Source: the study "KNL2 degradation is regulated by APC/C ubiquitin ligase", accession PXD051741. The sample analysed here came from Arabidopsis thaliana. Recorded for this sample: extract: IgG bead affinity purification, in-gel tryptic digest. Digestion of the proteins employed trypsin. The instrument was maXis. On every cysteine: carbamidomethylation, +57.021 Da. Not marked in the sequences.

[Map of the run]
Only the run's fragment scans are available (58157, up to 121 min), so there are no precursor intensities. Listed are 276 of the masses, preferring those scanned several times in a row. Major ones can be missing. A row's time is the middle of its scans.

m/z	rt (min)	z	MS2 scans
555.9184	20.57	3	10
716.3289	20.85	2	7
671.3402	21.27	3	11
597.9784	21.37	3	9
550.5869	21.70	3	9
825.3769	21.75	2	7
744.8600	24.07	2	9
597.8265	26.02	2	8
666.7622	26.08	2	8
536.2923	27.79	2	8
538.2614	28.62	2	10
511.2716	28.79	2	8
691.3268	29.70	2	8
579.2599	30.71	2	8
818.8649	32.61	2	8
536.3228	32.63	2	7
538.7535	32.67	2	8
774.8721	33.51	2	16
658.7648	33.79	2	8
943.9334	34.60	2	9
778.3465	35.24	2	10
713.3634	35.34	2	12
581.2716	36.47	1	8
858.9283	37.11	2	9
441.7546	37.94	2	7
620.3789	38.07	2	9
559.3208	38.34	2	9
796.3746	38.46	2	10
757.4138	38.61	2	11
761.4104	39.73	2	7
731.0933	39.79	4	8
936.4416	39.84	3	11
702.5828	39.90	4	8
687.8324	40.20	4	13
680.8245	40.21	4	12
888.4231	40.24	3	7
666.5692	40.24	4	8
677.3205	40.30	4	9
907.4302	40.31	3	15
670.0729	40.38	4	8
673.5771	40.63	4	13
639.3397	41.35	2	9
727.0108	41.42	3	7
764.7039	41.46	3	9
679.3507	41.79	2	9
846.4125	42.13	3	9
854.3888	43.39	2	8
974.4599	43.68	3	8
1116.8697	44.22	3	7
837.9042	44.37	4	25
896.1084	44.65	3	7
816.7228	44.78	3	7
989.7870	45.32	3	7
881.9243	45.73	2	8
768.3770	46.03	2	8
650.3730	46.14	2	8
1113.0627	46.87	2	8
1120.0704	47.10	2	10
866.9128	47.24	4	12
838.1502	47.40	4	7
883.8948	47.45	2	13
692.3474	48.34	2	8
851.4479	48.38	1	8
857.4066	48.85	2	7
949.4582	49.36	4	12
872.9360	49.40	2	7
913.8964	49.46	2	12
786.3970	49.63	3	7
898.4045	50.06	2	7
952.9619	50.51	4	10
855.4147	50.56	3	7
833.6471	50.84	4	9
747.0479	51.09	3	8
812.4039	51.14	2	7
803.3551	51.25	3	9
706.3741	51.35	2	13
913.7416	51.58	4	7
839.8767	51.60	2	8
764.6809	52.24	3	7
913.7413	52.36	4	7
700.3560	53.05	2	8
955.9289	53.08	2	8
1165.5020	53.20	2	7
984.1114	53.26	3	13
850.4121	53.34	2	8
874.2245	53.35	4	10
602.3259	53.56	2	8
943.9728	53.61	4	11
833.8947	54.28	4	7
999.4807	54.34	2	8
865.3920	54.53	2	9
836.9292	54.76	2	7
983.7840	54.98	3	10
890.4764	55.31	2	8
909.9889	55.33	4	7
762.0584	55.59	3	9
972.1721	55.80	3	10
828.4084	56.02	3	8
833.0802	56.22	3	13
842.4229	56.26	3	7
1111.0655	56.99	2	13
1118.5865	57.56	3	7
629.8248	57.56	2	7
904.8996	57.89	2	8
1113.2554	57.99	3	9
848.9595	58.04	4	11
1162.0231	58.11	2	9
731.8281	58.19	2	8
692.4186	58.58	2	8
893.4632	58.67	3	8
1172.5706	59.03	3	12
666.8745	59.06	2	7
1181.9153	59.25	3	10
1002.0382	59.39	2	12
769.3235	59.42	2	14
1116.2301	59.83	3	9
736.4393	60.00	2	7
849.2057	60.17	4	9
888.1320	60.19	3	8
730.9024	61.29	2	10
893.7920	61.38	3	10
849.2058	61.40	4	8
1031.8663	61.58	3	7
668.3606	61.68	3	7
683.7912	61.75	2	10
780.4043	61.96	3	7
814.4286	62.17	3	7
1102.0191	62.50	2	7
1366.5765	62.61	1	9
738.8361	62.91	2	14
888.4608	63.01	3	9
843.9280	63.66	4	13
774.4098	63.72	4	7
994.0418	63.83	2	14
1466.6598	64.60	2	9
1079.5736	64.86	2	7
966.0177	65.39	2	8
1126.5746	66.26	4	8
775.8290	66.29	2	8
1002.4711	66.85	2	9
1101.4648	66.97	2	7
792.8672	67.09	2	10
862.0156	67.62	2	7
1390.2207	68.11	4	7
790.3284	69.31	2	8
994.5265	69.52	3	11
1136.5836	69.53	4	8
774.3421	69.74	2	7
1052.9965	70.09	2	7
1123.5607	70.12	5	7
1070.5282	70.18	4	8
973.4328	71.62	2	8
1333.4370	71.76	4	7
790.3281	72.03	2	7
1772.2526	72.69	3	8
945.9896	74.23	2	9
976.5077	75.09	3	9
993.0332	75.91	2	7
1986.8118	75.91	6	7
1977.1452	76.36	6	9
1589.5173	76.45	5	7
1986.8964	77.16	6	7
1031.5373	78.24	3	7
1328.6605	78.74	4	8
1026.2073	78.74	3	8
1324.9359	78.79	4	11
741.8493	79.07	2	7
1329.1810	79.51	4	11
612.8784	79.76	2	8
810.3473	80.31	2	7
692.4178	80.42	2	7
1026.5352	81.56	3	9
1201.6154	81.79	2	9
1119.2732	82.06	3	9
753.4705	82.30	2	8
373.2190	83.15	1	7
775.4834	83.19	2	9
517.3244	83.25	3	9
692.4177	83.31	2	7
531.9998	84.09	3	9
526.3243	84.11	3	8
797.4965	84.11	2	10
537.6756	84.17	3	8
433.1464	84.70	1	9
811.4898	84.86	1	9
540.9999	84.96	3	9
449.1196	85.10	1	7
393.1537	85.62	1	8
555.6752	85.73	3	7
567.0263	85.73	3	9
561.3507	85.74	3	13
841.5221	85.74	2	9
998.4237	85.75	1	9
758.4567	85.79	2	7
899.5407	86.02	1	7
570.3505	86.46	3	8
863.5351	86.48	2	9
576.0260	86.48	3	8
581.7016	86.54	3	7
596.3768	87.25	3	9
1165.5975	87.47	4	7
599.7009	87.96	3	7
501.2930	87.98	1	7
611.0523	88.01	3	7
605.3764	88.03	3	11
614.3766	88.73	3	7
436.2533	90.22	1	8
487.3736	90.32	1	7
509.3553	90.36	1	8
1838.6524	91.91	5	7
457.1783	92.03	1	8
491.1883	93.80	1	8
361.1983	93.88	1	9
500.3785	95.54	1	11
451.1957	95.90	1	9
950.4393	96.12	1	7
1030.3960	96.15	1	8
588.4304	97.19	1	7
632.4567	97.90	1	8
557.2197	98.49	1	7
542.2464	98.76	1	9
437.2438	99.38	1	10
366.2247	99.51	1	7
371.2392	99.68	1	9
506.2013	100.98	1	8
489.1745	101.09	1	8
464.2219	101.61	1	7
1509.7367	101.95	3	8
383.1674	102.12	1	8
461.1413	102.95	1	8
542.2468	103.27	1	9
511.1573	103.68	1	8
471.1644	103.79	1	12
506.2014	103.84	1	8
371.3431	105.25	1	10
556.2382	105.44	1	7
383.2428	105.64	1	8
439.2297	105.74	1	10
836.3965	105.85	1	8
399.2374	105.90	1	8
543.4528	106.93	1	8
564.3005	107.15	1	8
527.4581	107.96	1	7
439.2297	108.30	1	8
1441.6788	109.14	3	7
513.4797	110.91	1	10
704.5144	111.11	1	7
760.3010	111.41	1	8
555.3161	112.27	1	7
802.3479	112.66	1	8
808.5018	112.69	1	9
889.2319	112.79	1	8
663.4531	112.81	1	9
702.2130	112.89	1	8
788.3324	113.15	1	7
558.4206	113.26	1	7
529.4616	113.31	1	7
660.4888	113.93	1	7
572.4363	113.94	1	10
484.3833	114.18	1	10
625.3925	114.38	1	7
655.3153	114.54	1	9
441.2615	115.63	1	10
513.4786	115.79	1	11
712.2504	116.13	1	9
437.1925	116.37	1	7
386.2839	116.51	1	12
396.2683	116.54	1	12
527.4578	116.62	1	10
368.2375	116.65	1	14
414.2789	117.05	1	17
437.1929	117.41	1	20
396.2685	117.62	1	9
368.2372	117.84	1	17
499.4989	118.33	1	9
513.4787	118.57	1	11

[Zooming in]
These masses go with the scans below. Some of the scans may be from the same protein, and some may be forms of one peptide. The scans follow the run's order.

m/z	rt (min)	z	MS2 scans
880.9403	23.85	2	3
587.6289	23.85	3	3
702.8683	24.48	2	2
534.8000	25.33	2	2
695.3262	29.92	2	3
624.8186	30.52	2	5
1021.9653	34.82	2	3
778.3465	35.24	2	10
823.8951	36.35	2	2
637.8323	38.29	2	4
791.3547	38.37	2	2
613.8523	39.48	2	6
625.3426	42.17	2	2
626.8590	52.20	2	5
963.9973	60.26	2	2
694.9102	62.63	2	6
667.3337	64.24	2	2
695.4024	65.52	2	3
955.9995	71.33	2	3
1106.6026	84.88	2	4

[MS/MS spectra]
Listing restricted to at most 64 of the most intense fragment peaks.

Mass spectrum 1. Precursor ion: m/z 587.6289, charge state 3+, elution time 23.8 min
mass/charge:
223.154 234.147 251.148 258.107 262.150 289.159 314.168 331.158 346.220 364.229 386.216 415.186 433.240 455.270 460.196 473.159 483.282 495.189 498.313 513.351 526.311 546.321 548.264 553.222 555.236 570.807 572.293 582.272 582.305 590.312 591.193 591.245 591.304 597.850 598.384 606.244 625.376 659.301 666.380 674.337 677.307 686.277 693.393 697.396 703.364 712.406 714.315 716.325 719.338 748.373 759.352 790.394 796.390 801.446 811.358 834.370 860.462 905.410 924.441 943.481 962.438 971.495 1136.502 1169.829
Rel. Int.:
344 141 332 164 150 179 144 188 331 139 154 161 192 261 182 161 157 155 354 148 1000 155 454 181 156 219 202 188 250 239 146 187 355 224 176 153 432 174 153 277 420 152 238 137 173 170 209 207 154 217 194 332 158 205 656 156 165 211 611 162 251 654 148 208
Assigned peaks: 526.311: b_5, 971.495: b_10, 548.264: y_5, 625.376: b_6, 677.307: y_6, 498.313: a_5, 790.394: y_7, 455.270: b_4, 962.438: y_9, 905.410: y_8, 331.158: y_3-H2O, 460.196: y_4-NH3, 659.301: y_6-H2O, 712.406: b_7, 1136.502: y_11, 314.168: int. LEA, 234.147: y_2
Proposed peptide: RLANAVSSGDLEAQDSK
Confidence: 99%
Other candidates: none
Source protein: Protein TIC110, chloroplastic (TIC110, Q8LPR9)

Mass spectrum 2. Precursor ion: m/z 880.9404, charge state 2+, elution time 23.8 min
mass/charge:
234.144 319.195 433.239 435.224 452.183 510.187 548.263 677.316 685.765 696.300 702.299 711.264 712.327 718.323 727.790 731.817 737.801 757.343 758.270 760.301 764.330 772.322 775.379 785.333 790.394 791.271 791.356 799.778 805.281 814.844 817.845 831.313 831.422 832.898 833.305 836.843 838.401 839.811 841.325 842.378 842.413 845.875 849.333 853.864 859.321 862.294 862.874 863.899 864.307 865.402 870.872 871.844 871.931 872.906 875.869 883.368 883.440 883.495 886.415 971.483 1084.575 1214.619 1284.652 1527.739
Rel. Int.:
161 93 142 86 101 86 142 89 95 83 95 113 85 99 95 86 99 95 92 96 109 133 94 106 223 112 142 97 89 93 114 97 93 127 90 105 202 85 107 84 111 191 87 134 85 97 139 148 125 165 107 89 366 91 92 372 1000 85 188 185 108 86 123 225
Same neutral mass as scan 1, at another charge and at about the same time. The peaks in common include that scan's b_10, y_2, y_5, y_6 and y_7.
Assigned peaks: 871.931: precursor-H2O++, 1527.739: b_15, 790.394: y_7, 971.483: b_10, 234.144: y_2, 548.263: y_5, 1284.652: b_13, 1084.575: b_11, 677.316: y_6
Proposed peptide: RLANAVSSGDLEAQDSK
Confidence: 90%
Other candidates: none
Source protein: Protein TIC110, chloroplastic (TIC110, Q8LPR9)

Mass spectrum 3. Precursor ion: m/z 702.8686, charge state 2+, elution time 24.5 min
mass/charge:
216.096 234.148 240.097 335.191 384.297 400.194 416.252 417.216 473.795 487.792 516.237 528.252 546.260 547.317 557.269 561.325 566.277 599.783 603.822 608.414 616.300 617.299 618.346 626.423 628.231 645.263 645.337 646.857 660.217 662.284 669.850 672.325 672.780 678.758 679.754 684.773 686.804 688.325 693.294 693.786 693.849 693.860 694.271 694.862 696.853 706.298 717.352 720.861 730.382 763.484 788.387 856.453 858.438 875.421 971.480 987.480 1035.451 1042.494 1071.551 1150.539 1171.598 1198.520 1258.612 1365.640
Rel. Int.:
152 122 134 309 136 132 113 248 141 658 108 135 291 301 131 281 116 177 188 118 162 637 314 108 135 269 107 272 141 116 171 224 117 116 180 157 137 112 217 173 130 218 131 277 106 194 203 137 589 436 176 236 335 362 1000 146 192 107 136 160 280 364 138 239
Assigned peaks: 971.480: b_9, 335.191: y_3, 1171.598: b_11, 856.453: b_8, 693.860: precursor-H2O++, 557.269: b_5, 234.148: y_2, 416.252: y_4-H2O
Proposed peptide: REAEAISVDVTSK
Confidence: 99%
Other candidates: none
Source protein: Protein TIC110, chloroplastic (TIC110, Q8LPR9)

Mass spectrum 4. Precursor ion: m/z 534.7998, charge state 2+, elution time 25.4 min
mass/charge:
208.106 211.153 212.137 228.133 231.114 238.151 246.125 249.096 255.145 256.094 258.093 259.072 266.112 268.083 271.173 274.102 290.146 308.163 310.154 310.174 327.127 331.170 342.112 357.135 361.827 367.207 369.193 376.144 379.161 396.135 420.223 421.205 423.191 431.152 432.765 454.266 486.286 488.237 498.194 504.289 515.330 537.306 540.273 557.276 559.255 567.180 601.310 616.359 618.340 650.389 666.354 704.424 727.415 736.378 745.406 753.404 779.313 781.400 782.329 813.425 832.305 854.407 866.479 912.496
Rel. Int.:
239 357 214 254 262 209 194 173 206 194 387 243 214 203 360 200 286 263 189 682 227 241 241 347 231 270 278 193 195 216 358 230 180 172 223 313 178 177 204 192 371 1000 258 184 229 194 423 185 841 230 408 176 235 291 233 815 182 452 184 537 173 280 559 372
Assigned peaks: 618.340: b_5, 753.404: a_6, 813.425: y_6, 781.400: b_6, 601.310: b_5-NH3, 666.354: y_5, 912.496: y_7, 271.173: y_2-NH3, 379.161: int. TNY, 504.289: b_4, 486.286: b_4-H2O
Proposed peptide: RVFTNYIR
Confidence: 99%
Other candidates: none
Source protein: Protein TIC110, chloroplastic (TIC110, Q8LPR9)

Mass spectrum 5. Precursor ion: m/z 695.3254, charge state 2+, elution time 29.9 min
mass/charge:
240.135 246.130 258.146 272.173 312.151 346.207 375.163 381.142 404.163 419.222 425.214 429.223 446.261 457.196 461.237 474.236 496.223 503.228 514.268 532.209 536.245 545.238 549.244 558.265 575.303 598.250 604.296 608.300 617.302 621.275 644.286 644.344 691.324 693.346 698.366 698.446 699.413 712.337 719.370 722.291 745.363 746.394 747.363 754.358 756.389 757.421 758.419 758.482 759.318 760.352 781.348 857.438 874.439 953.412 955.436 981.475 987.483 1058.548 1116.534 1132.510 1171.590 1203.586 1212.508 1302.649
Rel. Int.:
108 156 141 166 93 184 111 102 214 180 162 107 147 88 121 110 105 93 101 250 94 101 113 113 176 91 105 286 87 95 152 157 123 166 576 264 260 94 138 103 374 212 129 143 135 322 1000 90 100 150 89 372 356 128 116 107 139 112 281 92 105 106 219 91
Assigned peaks: 745.363: y_6, 608.300: y_5, 1116.534: y_9, 532.209: b_4, 346.207: y_3, 246.130: a_2, 258.146: y_2-NH3, 987.483: y_8, 461.237: y_4, 549.244: b_9-H2O++, 375.163: a_3
Proposed peptide: LCEELHFDAQK
Confidence: 99%
Other candidates: none
Source protein: Protein TIC110, chloroplastic (TIC110, Q8LPR9)

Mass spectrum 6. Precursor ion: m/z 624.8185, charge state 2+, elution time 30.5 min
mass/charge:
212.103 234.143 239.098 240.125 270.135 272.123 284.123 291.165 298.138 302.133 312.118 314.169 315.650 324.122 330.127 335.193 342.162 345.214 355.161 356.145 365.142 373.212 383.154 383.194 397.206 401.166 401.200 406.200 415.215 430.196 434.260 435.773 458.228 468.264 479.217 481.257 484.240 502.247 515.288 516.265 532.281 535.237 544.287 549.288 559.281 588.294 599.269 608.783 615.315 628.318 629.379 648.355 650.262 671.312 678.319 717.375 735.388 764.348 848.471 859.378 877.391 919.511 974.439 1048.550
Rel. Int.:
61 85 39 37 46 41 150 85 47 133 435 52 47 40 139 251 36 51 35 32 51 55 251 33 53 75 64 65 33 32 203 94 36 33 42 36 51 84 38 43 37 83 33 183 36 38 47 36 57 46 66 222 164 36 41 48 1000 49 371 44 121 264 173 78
Compared with scan 3, the neutral mass is about 156.10 Da lighter. Recurring here: scan 3's y_2 and y_3. Moved by the same mass: that scan's b_5 to 401.166 (b_4 here).
Assigned peaks: 735.388: y_7, 312.118: b_3-H2O, 848.471: y_8, 919.511: y_9, 335.193: y_3, 383.154: b_4-H2O, 648.355: y_6, 434.260: y_4, 549.288: y_5, 330.127: b_3, 302.133: a_3, 234.143: y_2, 1048.550: y_10, 401.166: b_4, 401.200: int. EAIS, 314.169: int. EAI, 717.375: y_7-H2O, 516.265: y_10-NH3++, 272.123: int. AEA, 415.215: int. ISVD
Proposed peptide: EAEAISVDVTSK
Confidence: 99%
Other candidates: none
Source protein: Protein TIC110, chloroplastic (TIC110, Q8LPR9)

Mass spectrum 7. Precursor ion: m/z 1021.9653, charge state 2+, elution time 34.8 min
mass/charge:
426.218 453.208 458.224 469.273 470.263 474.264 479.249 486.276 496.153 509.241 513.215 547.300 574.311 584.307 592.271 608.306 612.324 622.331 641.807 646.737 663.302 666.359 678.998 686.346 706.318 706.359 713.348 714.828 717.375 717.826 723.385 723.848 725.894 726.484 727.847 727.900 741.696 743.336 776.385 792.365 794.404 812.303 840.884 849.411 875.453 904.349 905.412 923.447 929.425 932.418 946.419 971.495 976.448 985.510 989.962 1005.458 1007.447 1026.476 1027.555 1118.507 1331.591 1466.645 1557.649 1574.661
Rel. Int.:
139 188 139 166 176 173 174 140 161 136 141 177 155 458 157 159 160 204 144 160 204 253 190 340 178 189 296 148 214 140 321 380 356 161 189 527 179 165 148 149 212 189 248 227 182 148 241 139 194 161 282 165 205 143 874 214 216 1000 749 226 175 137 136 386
Assigned peaks: 584.307: b_6, 1574.661: y_14, 713.348: b_7, 905.412: y_7, 1118.507: y_10, 976.448: y_8, 929.425: y_17++, 474.264: y_4, 469.273: b_5, 1557.649: y_14-NH3
Proposed peptide: NALGIDEPDAAAM[Oxidation]HM[Oxidation]EIGR
Confidence: 90%
Other candidates: none
Source protein: Protein TIC110, chloroplastic (TIC110, Q8LPR9)

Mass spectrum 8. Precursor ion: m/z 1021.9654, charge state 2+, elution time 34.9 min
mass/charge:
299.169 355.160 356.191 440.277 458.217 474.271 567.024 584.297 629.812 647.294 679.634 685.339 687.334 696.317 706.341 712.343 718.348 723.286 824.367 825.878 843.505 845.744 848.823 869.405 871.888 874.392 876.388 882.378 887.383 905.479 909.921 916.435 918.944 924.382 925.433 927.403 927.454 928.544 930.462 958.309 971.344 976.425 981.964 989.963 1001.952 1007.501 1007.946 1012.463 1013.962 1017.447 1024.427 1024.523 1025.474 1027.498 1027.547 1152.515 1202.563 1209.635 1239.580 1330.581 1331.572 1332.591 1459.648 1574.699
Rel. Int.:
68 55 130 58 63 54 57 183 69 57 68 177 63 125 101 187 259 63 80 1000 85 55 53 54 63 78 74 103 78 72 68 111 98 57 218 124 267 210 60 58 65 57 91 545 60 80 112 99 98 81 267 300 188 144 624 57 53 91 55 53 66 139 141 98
Assigned peaks: 989.963: precursor-CH4SO++, 925.433: b_9, 584.297: b_6, 1459.648: y_13, 356.191: b_4, 696.317: b_7-NH3, 887.383: y_7-H2O, 299.169: b_3, 976.425: y_8, 474.271: y_4, 1330.581: y_12
Proposed peptide: NALGIDEPDAAAM[Oxidation]HM[Oxidation]EIGR
Confidence: 90%
Other candidates: none
Source protein: Protein TIC110, chloroplastic (TIC110, Q8LPR9)

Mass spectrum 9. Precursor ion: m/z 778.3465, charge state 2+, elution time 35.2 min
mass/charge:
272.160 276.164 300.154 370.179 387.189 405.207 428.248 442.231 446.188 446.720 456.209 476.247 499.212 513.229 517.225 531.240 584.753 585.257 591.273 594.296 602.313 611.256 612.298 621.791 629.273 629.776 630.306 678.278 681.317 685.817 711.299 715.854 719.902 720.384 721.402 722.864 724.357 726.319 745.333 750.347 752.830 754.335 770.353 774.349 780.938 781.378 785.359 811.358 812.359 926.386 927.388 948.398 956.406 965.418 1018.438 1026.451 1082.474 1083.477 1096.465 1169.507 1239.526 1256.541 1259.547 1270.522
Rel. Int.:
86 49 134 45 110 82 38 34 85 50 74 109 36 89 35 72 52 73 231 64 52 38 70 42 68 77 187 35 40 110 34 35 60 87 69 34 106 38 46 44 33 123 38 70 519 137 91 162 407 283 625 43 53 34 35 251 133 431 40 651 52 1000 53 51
Assigned peaks: 1256.541: y_12, 1169.507: y_11, 926.386: y_8, 591.273: y_5, 630.306: b_7, 811.358: y_7, 300.154: b_3, 1082.474: y_10, 754.335: y_6, 387.189: b_4, 476.247: y_4, 513.229: y_9++, 272.160: a_3, 405.207: y_3, 456.209: b_5-H2O, 585.257: y_11++, 531.240: b_6, 612.298: b_7-H2O, 602.313: a_7, 1239.526: y_12-NH3, 276.164: y_2, 745.333: b_8, 965.418: b_10
Proposed peptide: DAISSGVDGYDAETR
Confidence: 99%
Other candidates: none
Source protein: Protein TIC110, chloroplastic (TIC110, Q8LPR9)

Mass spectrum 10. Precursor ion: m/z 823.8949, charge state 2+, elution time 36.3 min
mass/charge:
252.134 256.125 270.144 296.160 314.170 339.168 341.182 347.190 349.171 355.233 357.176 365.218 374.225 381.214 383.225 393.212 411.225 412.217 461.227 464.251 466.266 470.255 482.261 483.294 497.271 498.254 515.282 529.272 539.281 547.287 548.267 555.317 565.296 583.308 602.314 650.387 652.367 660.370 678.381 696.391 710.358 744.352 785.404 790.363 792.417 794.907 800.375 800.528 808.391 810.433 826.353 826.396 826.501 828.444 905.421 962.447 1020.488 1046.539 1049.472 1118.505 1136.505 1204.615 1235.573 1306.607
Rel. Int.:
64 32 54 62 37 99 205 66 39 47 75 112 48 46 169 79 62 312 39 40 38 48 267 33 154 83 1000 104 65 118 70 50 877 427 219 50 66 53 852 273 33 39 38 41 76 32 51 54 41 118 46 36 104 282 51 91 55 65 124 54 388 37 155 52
Compared with scan 1, this peptide measures about 114.09 Da lighter. Shared peaks include that scan's y_5, y_8, y_9 and y_11. Shifted by that mass: that scan's b_4 to 341.182 (b_3 here), b_5 to 412.217 (b_4 here).
Assigned peaks: 1136.505: y_11, 412.217: b_4, 341.182: b_3, 1235.573: y_12, 1049.472: y_10, 962.447: y_9, 548.267: y_5, 1118.505: y_11-H2O, 1306.607: y_13, 905.421: y_8, 349.171: y_3
Proposed peptide: [Acetyl]-LANAVSSGDLEAQDSK
Confidence: 85%
Other candidates: none
Source protein: Protein TIC110, chloroplastic (TIC110, Q8LPR9)

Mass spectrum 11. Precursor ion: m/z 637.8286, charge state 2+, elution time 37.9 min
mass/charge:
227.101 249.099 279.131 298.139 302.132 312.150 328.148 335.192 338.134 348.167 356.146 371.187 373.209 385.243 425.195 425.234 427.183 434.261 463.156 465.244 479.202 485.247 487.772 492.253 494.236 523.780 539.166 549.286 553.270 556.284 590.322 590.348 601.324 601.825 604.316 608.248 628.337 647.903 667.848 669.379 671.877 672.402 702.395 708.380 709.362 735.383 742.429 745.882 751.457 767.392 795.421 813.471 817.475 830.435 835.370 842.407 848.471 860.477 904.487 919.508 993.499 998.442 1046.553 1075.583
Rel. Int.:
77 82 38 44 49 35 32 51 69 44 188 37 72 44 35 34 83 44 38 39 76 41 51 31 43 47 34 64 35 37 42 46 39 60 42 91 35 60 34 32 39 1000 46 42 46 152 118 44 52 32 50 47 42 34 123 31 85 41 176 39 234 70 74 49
Compared with scan 6, the neutral mass is about 26.02 Da heavier. Shared peaks include that scan's y_3, y_4, y_5, y_7, y_8 and y_9. Shifted by that mass: that scan's b_3 to 356.146, b_4 to 427.183.
Assigned peaks: 356.146: b_3, 735.383: y_7, 848.471: y_8, 427.183: b_4, 227.101: b_2, 338.134: b_3-H2O, 549.286: y_5, 335.192: y_3, 434.261: y_4, 919.508: y_9, 328.148: a_3
Proposed peptide: [Delta:H(2)C(2)]-EAEAISVDVTSK
Confidence: 90%
Other candidates: none
Source protein: Protein TIC110, chloroplastic (TIC110, Q8LPR9)

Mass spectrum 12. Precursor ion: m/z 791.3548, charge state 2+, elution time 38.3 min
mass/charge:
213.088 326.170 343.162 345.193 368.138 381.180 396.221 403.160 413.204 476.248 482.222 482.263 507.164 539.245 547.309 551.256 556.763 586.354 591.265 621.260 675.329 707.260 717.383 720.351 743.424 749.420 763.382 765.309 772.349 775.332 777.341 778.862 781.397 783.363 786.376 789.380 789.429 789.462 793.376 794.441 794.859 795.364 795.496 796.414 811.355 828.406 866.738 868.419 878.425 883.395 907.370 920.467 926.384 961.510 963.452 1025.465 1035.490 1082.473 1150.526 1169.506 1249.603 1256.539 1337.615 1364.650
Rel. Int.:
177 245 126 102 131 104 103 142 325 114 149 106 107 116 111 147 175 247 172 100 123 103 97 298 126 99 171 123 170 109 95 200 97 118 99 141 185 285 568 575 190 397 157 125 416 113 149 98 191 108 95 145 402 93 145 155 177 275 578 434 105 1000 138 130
Against scan 9, the neutral mass is about 26.02 Da heavier. The peaks in common include scan 9's y_4, y_5, y_7, y_8, y_10, y_11 and y_12. Moved by the same mass: that scan's b_3 to 326.170, b_4 to 413.204.
Assigned peaks: 1256.539: y_12, 1169.506: y_11, 811.355: y_7, 926.384: y_8, 413.204: b_4, 1082.473: y_10, 326.170: b_3, 213.088: b_2, 591.265: y_5, 1025.465: y_9, 482.222: b_5-H2O, 539.245: b_6-H2O, 476.248: y_4
Proposed peptide: [Delta:H(2)C(2)]-DAISSGVDGYDAETR
Confidence: 80%
Other candidates: none
Source protein: Protein TIC110, chloroplastic (TIC110, Q8LPR9), if the peptide is right

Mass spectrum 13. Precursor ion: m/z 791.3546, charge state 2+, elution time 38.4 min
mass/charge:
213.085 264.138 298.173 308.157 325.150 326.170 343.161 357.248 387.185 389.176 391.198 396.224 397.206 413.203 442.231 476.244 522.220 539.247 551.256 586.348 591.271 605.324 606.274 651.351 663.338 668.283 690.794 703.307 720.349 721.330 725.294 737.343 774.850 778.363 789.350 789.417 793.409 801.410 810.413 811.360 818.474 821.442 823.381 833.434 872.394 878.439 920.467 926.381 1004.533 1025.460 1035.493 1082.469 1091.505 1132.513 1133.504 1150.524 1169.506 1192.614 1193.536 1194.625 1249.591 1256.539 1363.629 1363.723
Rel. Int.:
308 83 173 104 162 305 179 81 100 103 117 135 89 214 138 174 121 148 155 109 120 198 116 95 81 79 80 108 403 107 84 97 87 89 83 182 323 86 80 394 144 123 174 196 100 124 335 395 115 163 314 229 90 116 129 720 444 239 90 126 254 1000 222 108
Compared with scan 9, the neutral mass is about 26.02 Da heavier. Recurring here: scan 9's y_4, y_5, y_7, y_8, y_10, y_11 and y_12. Moved by the same mass: that scan's b_3 to 326.170, b_4 to 413.203.
Assigned peaks: 1256.539: y_12, 1169.506: y_11, 926.381: y_8, 811.360: y_7, 213.085: b_2, 326.170: b_3, 1082.469: y_10, 413.203: b_4, 476.244: y_4, 298.173: a_3, 1025.460: y_9, 539.247: b_6-H2O, 591.271: y_5, 308.157: b_3-H2O
Proposed peptide: [Delta:H(2)C(2)]-DAISSGVDGYDAETR
Confidence: 80%
Other candidates: none
Source protein: Protein TIC110, chloroplastic (TIC110, Q8LPR9), if the peptide is right

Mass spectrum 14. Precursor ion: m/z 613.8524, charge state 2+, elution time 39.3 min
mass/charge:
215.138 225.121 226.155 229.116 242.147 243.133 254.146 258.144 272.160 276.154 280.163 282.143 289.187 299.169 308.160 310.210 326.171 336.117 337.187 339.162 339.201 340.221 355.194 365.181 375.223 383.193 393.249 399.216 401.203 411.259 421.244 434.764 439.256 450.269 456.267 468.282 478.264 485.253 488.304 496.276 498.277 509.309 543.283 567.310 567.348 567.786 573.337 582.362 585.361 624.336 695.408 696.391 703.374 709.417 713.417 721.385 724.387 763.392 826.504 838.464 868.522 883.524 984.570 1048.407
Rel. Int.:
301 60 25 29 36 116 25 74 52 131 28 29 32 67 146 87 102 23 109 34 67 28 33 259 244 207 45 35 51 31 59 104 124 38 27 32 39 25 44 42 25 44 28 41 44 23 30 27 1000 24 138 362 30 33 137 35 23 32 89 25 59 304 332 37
Assigned peaks: 585.361: y_5, 696.391: y_6-NH3, 984.570: y_9, 883.524: y_8, 215.138: a_2, 375.223: y_3, 383.193: b_4-H2O, 695.408: y_6-H2O, 713.417: y_6, 276.154: y_2, 439.256: int. PIVE, 243.133: b_2, 326.171: b_3-H2O, 826.504: y_7, 310.210: int. PIV, 258.144: y_2-H2O, 299.169: int. GLQ, 339.201: int. LQP, 225.121: b_2-H2O, 272.160: int. LTG, 401.203: b_4, 488.304: y_4, 567.348: y_5-H2O, 496.276: b_5-H2O, 242.147: int. LQ, 721.385: b_7-H2O, 229.116: int. VE, 624.336: b_6-H2O
Proposed peptide: ELTGLQPIVEK
Confidence: 99%
Other candidates: none
Source protein: Protein TIC110, chloroplastic (TIC110, Q8LPR9)

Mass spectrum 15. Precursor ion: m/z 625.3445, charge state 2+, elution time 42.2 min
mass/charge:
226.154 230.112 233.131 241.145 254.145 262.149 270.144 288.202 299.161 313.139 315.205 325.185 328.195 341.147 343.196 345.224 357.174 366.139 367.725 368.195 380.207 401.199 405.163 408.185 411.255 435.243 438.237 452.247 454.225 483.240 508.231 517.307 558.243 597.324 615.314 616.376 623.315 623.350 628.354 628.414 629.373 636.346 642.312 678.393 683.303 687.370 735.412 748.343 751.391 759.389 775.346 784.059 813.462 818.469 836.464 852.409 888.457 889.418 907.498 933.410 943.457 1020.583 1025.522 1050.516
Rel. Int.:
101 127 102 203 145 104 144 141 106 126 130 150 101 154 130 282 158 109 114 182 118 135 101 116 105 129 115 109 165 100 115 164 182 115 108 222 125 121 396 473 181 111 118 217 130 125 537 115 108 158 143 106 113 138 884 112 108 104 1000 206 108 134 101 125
Assigned peaks: 907.498: y_9, 836.464: y_8, 735.412: y_7, 345.224: y_3, 678.393: y_6, 325.185: b_4-H2O, 288.202: y_2, 1020.583: y_10, 343.196: b_4, 230.112: b_3, 328.195: y_3-NH3
Proposed peptide: AASLATGYGLGLR
Confidence: 99%
Other candidates: none
Source protein: Protein TIC110, chloroplastic (TIC110, Q8LPR9)

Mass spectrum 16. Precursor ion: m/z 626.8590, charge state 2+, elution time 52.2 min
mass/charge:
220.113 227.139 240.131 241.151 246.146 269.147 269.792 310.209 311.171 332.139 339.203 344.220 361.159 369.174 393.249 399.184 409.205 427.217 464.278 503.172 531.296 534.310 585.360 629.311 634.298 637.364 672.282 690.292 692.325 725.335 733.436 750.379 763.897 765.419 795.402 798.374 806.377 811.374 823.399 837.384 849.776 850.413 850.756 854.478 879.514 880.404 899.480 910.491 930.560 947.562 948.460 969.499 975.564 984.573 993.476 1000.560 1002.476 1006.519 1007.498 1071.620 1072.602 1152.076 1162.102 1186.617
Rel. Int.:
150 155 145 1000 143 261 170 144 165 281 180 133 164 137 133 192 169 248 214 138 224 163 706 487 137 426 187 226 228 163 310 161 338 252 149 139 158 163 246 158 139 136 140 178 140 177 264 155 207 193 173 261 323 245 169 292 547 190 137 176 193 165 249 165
Assigned peaks: none made
Proposed peptide: unknown

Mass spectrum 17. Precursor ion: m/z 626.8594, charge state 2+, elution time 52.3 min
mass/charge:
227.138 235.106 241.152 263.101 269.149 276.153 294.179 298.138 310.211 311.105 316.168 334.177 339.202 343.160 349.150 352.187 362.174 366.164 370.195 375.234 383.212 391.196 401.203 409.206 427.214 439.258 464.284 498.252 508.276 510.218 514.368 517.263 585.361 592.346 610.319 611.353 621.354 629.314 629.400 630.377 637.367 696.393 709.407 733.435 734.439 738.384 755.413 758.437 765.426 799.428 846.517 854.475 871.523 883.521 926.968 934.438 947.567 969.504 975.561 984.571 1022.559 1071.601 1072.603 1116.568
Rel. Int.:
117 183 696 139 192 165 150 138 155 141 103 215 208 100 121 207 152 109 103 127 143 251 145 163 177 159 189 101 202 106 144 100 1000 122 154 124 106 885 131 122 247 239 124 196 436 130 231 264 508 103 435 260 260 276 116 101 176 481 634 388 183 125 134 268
Against scan 14, this peptide measures about 26.01 Da heavier. Recurring here: scan 14's y_2, y_5, y_8 and y_9. Moved by the same mass: that scan's b_2 to 269.149, b_4 to 427.214.
Assigned peaks: 585.361: y_5, 241.152: a_2, 765.426: b_7, 984.571: y_9, 883.521: y_8, 696.393: y_6-NH3, 339.202: int. LQP, 352.187: b_3-H2O, 269.149: b_2, 427.214: b_4, 276.153: y_2, 409.206: b_4-H2O, 310.211: int. PIV, 370.195: b_3
Proposed peptide: [Delta:H(2)C(2)]-ELTGLQPIVEK
Confidence: 90%
Other candidates: none
Source protein: Protein TIC110, chloroplastic (TIC110, Q8LPR9)

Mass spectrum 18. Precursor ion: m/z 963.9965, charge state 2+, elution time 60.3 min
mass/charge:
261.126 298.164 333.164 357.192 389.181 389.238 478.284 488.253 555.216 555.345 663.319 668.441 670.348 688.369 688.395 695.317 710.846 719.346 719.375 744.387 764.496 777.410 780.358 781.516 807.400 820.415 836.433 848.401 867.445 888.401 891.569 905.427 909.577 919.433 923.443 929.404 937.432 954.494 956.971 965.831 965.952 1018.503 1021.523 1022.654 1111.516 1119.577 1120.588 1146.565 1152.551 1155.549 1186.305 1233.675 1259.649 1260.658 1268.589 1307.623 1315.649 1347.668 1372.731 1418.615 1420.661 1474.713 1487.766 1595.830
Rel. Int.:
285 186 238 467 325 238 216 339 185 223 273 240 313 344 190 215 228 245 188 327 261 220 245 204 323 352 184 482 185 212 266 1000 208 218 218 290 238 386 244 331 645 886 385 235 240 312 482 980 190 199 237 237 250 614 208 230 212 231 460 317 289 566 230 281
Assigned peaks: 905.427: y_8-NH3, 1120.588: y_10, 1021.523: y_9, 807.400: b_7, 261.126: b_2, 1595.830: y_14, 1233.675: y_11
Proposed peptide: M[Oxidation]IAFNTLVVTEM[Oxidation]VADIK
Confidence: 90%
Other candidates: none
Source protein: Protein TIC110, chloroplastic (TIC110, Q8LPR9)
Likely co-fragmented peptide: LLNTLLLQLGCNQATVR (2+, m/z 964.04): 555.345: b_5, 688.369: y_6, 781.516: b_7, 848.401: y_7, 909.577: b_8, 1018.503: y_9, 1022.654: b_9, 1146.565: y_10, 1259.649: y_11, 1372.731: y_12

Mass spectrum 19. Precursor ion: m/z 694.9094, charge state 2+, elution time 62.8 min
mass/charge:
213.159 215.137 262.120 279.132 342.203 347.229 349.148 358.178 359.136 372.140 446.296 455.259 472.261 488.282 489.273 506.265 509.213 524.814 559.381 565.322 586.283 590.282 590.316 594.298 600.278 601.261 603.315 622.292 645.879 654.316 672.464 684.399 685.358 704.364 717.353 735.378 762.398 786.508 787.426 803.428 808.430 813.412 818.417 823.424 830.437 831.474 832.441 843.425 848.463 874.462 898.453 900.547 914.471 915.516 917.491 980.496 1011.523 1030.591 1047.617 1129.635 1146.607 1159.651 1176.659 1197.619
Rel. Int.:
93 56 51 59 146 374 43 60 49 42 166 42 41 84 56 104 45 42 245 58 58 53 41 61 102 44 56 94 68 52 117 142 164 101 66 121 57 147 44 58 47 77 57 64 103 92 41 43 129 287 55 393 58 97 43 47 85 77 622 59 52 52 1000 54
Assigned peaks: 1176.659: y_10, 1047.617: y_9, 900.547: y_8, 347.229: y_3, 559.381: y_5, 446.296: y_4, 786.508: y_7, 342.203: b_3, 672.464: y_6, 830.437: b_7, 213.159: b_2, 1030.591: y_9-NH3, 813.412: b_7-NH3, 717.353: b_6, 1129.635: b_10, 586.283: b_5-NH3, 603.315: b_5, 489.273: b_4, 1159.651: y_10-NH3, 262.120: int. FN, 455.259: int. NNLL
Proposed peptide: VLEFNNLLVSLK
Confidence: 99%
Other candidates: none
Source protein: Protein TIC110, chloroplastic (TIC110, Q8LPR9)

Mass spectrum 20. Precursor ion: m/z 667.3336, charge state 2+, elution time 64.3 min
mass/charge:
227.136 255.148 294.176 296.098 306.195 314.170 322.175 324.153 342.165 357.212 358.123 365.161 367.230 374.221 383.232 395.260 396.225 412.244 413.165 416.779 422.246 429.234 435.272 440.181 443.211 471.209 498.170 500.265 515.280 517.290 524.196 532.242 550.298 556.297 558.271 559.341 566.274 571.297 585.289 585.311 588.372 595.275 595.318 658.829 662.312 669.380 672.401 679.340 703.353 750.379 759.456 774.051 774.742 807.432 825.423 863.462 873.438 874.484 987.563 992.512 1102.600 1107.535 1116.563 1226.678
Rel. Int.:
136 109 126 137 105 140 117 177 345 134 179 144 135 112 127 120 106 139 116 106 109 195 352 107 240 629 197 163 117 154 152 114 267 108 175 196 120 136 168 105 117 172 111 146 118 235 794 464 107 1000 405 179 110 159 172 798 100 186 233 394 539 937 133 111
Assigned peaks: 750.379: y_6, 1107.535: y_9, 863.462: y_7, 471.209: b_4, 679.340: y_5, 992.512: y_8, 435.272: y_3, 342.165: b_3, 550.298: y_4, 443.211: a_4, 324.153: b_3-H2O, 658.829: precursor-NH3++, 314.170: a_3, 227.136: b_2, 566.274: b_5-H2O, 662.312: y_5-NH3
Proposed peptide: [Delta:H(2)C(2)]-LSDELAEDLFR
Confidence: 85%
Other candidates: none
Source protein: Protein TIC110, chloroplastic (TIC110, Q8LPR9)

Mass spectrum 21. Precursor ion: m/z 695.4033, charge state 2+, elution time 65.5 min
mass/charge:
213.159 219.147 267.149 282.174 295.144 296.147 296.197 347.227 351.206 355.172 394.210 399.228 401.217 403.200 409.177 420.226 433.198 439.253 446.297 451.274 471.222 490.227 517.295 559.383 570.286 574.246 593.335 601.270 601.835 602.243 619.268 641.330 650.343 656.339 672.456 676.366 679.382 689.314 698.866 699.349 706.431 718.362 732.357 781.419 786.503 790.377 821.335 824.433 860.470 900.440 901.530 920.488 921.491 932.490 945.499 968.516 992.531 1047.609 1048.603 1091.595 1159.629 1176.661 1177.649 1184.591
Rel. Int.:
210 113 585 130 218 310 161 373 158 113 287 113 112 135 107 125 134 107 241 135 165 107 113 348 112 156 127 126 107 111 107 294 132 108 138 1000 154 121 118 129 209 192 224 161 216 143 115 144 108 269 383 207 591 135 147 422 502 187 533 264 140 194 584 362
Relative to scan 19, the neutral mass is about 0.99 Da heavier. The peaks in common include scan 19's b_2, y_3, y_4, y_5, y_6 and y_7. Moved by the same mass: scan 19's y_8 to 901.530, y_9 to 1048.603, y_10 to 1177.649.
Assigned peaks: 1177.649: y_10, 1048.603: y_9, 901.530: y_8, 347.227: y_3, 559.383: y_5, 446.297: y_4, 786.503: y_7, 213.159: b_2, 1159.629: y_10-H2O, 672.456: y_6, 451.274: y_8++, 490.227: int. FN[Deamidated]NL
Proposed peptide: VLEFN[Deamidated]NLLVSLK
Confidence: 95%
Other candidates: none
Source protein: Protein TIC110, chloroplastic (TIC110, Q8LPR9)

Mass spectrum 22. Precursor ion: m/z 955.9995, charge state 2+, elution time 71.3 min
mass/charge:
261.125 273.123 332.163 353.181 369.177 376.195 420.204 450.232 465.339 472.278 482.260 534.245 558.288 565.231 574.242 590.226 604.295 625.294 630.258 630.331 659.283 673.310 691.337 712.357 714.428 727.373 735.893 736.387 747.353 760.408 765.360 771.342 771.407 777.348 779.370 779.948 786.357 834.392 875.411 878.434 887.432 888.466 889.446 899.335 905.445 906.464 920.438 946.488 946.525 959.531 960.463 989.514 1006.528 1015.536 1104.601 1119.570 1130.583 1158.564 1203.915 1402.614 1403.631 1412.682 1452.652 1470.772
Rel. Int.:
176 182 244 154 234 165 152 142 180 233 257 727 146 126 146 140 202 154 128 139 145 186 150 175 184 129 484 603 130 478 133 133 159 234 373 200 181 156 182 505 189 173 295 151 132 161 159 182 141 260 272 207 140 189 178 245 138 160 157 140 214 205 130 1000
Assigned peaks: 889.446: b_8-NH3, 332.163: b_3, 1104.601: y_10, 261.125: b_2, 888.466: b_8-H2O, 906.464: b_8
Proposed peptide: M[Oxidation]IAFNTLVVTEMVADIK
Confidence: 90%
Other candidates: none
Source protein: Protein TIC110, chloroplastic (TIC110, Q8LPR9)

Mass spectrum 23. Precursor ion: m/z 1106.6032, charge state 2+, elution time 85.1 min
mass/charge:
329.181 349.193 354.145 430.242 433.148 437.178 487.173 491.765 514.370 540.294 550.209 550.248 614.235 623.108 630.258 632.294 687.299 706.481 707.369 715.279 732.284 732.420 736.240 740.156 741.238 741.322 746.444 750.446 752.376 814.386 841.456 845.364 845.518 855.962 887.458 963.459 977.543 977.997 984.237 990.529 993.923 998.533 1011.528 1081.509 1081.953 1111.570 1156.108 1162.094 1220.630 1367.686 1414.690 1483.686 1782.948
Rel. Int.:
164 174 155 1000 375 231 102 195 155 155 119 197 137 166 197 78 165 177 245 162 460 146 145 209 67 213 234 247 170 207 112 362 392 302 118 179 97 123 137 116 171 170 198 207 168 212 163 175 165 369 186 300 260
Assigned peaks: 430.242: y_3, 845.518: b_8, 1367.686: y_12, 1782.948: b_17, 746.444: b_7, 1220.630: y_11, 977.543: y_8
Proposed peptide: LVYVSALVFGDASSFLLPWK
Confidence: 90%
Other candidates: none
Source protein: Protein TIC110, chloroplastic (TIC110, Q8LPR9)

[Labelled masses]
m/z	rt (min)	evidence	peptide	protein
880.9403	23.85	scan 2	RLANAVSSGDLEAQDSK	TIC110
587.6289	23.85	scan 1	RLANAVSSGDLEAQDSK	TIC110
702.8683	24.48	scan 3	REAEAISVDVTSK	TIC110
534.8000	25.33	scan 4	RVFTNYIR	TIC110
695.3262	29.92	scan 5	LCEELHFDAQK	TIC110
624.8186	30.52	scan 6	EAEAISVDVTSK	TIC110
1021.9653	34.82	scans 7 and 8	NALGIDEPDAAAM[Oxidation]HM[Oxidation]EIGR	TIC110
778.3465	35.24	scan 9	DAISSGVDGYDAETR	TIC110
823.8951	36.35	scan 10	[Acetyl]-LANAVSSGDLEAQDSK	TIC110
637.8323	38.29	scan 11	[Delta:H(2)C(2)]-EAEAISVDVTSK	TIC110
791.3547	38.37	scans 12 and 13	[Delta:H(2)C(2)]-DAISSGVDGYDAETR (uncertain)	TIC110, if the peptide is right
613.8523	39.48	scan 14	ELTGLQPIVEK	TIC110
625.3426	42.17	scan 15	AASLATGYGLGLR	TIC110
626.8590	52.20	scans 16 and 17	[Delta:H(2)C(2)]-ELTGLQPIVEK	TIC110
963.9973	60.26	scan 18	M[Oxidation]IAFNTLVVTEM[Oxidation]VADIK	TIC110
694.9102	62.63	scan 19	VLEFNNLLVSLK	TIC110
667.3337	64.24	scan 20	[Delta:H(2)C(2)]-LSDELAEDLFR	TIC110
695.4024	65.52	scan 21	VLEFN[Deamidated]NLLVSLK	TIC110
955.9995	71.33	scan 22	M[Oxidation]IAFNTLVVTEMVADIK	TIC110
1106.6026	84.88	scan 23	LVYVSALVFGDASSFLLPWK	TIC110

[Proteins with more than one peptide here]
- Scans 1, 2, 3, 4, 5, 6, 7, 8, 9, 10, 11, 14, 15, 17, 18, 19, 20, 21, 22 and 23: 14 peptides of Protein TIC110, chloroplastic (TIC110, Q8LPR9). These scans cover residues 76-86, 101-113, 221-239, 264-283, 333-343, 381-392, 460-472, 477-493, 500-510, 572-586, 613-620 and 638-654 of its 1016 residues. Scans 12 and 13 may belong here too.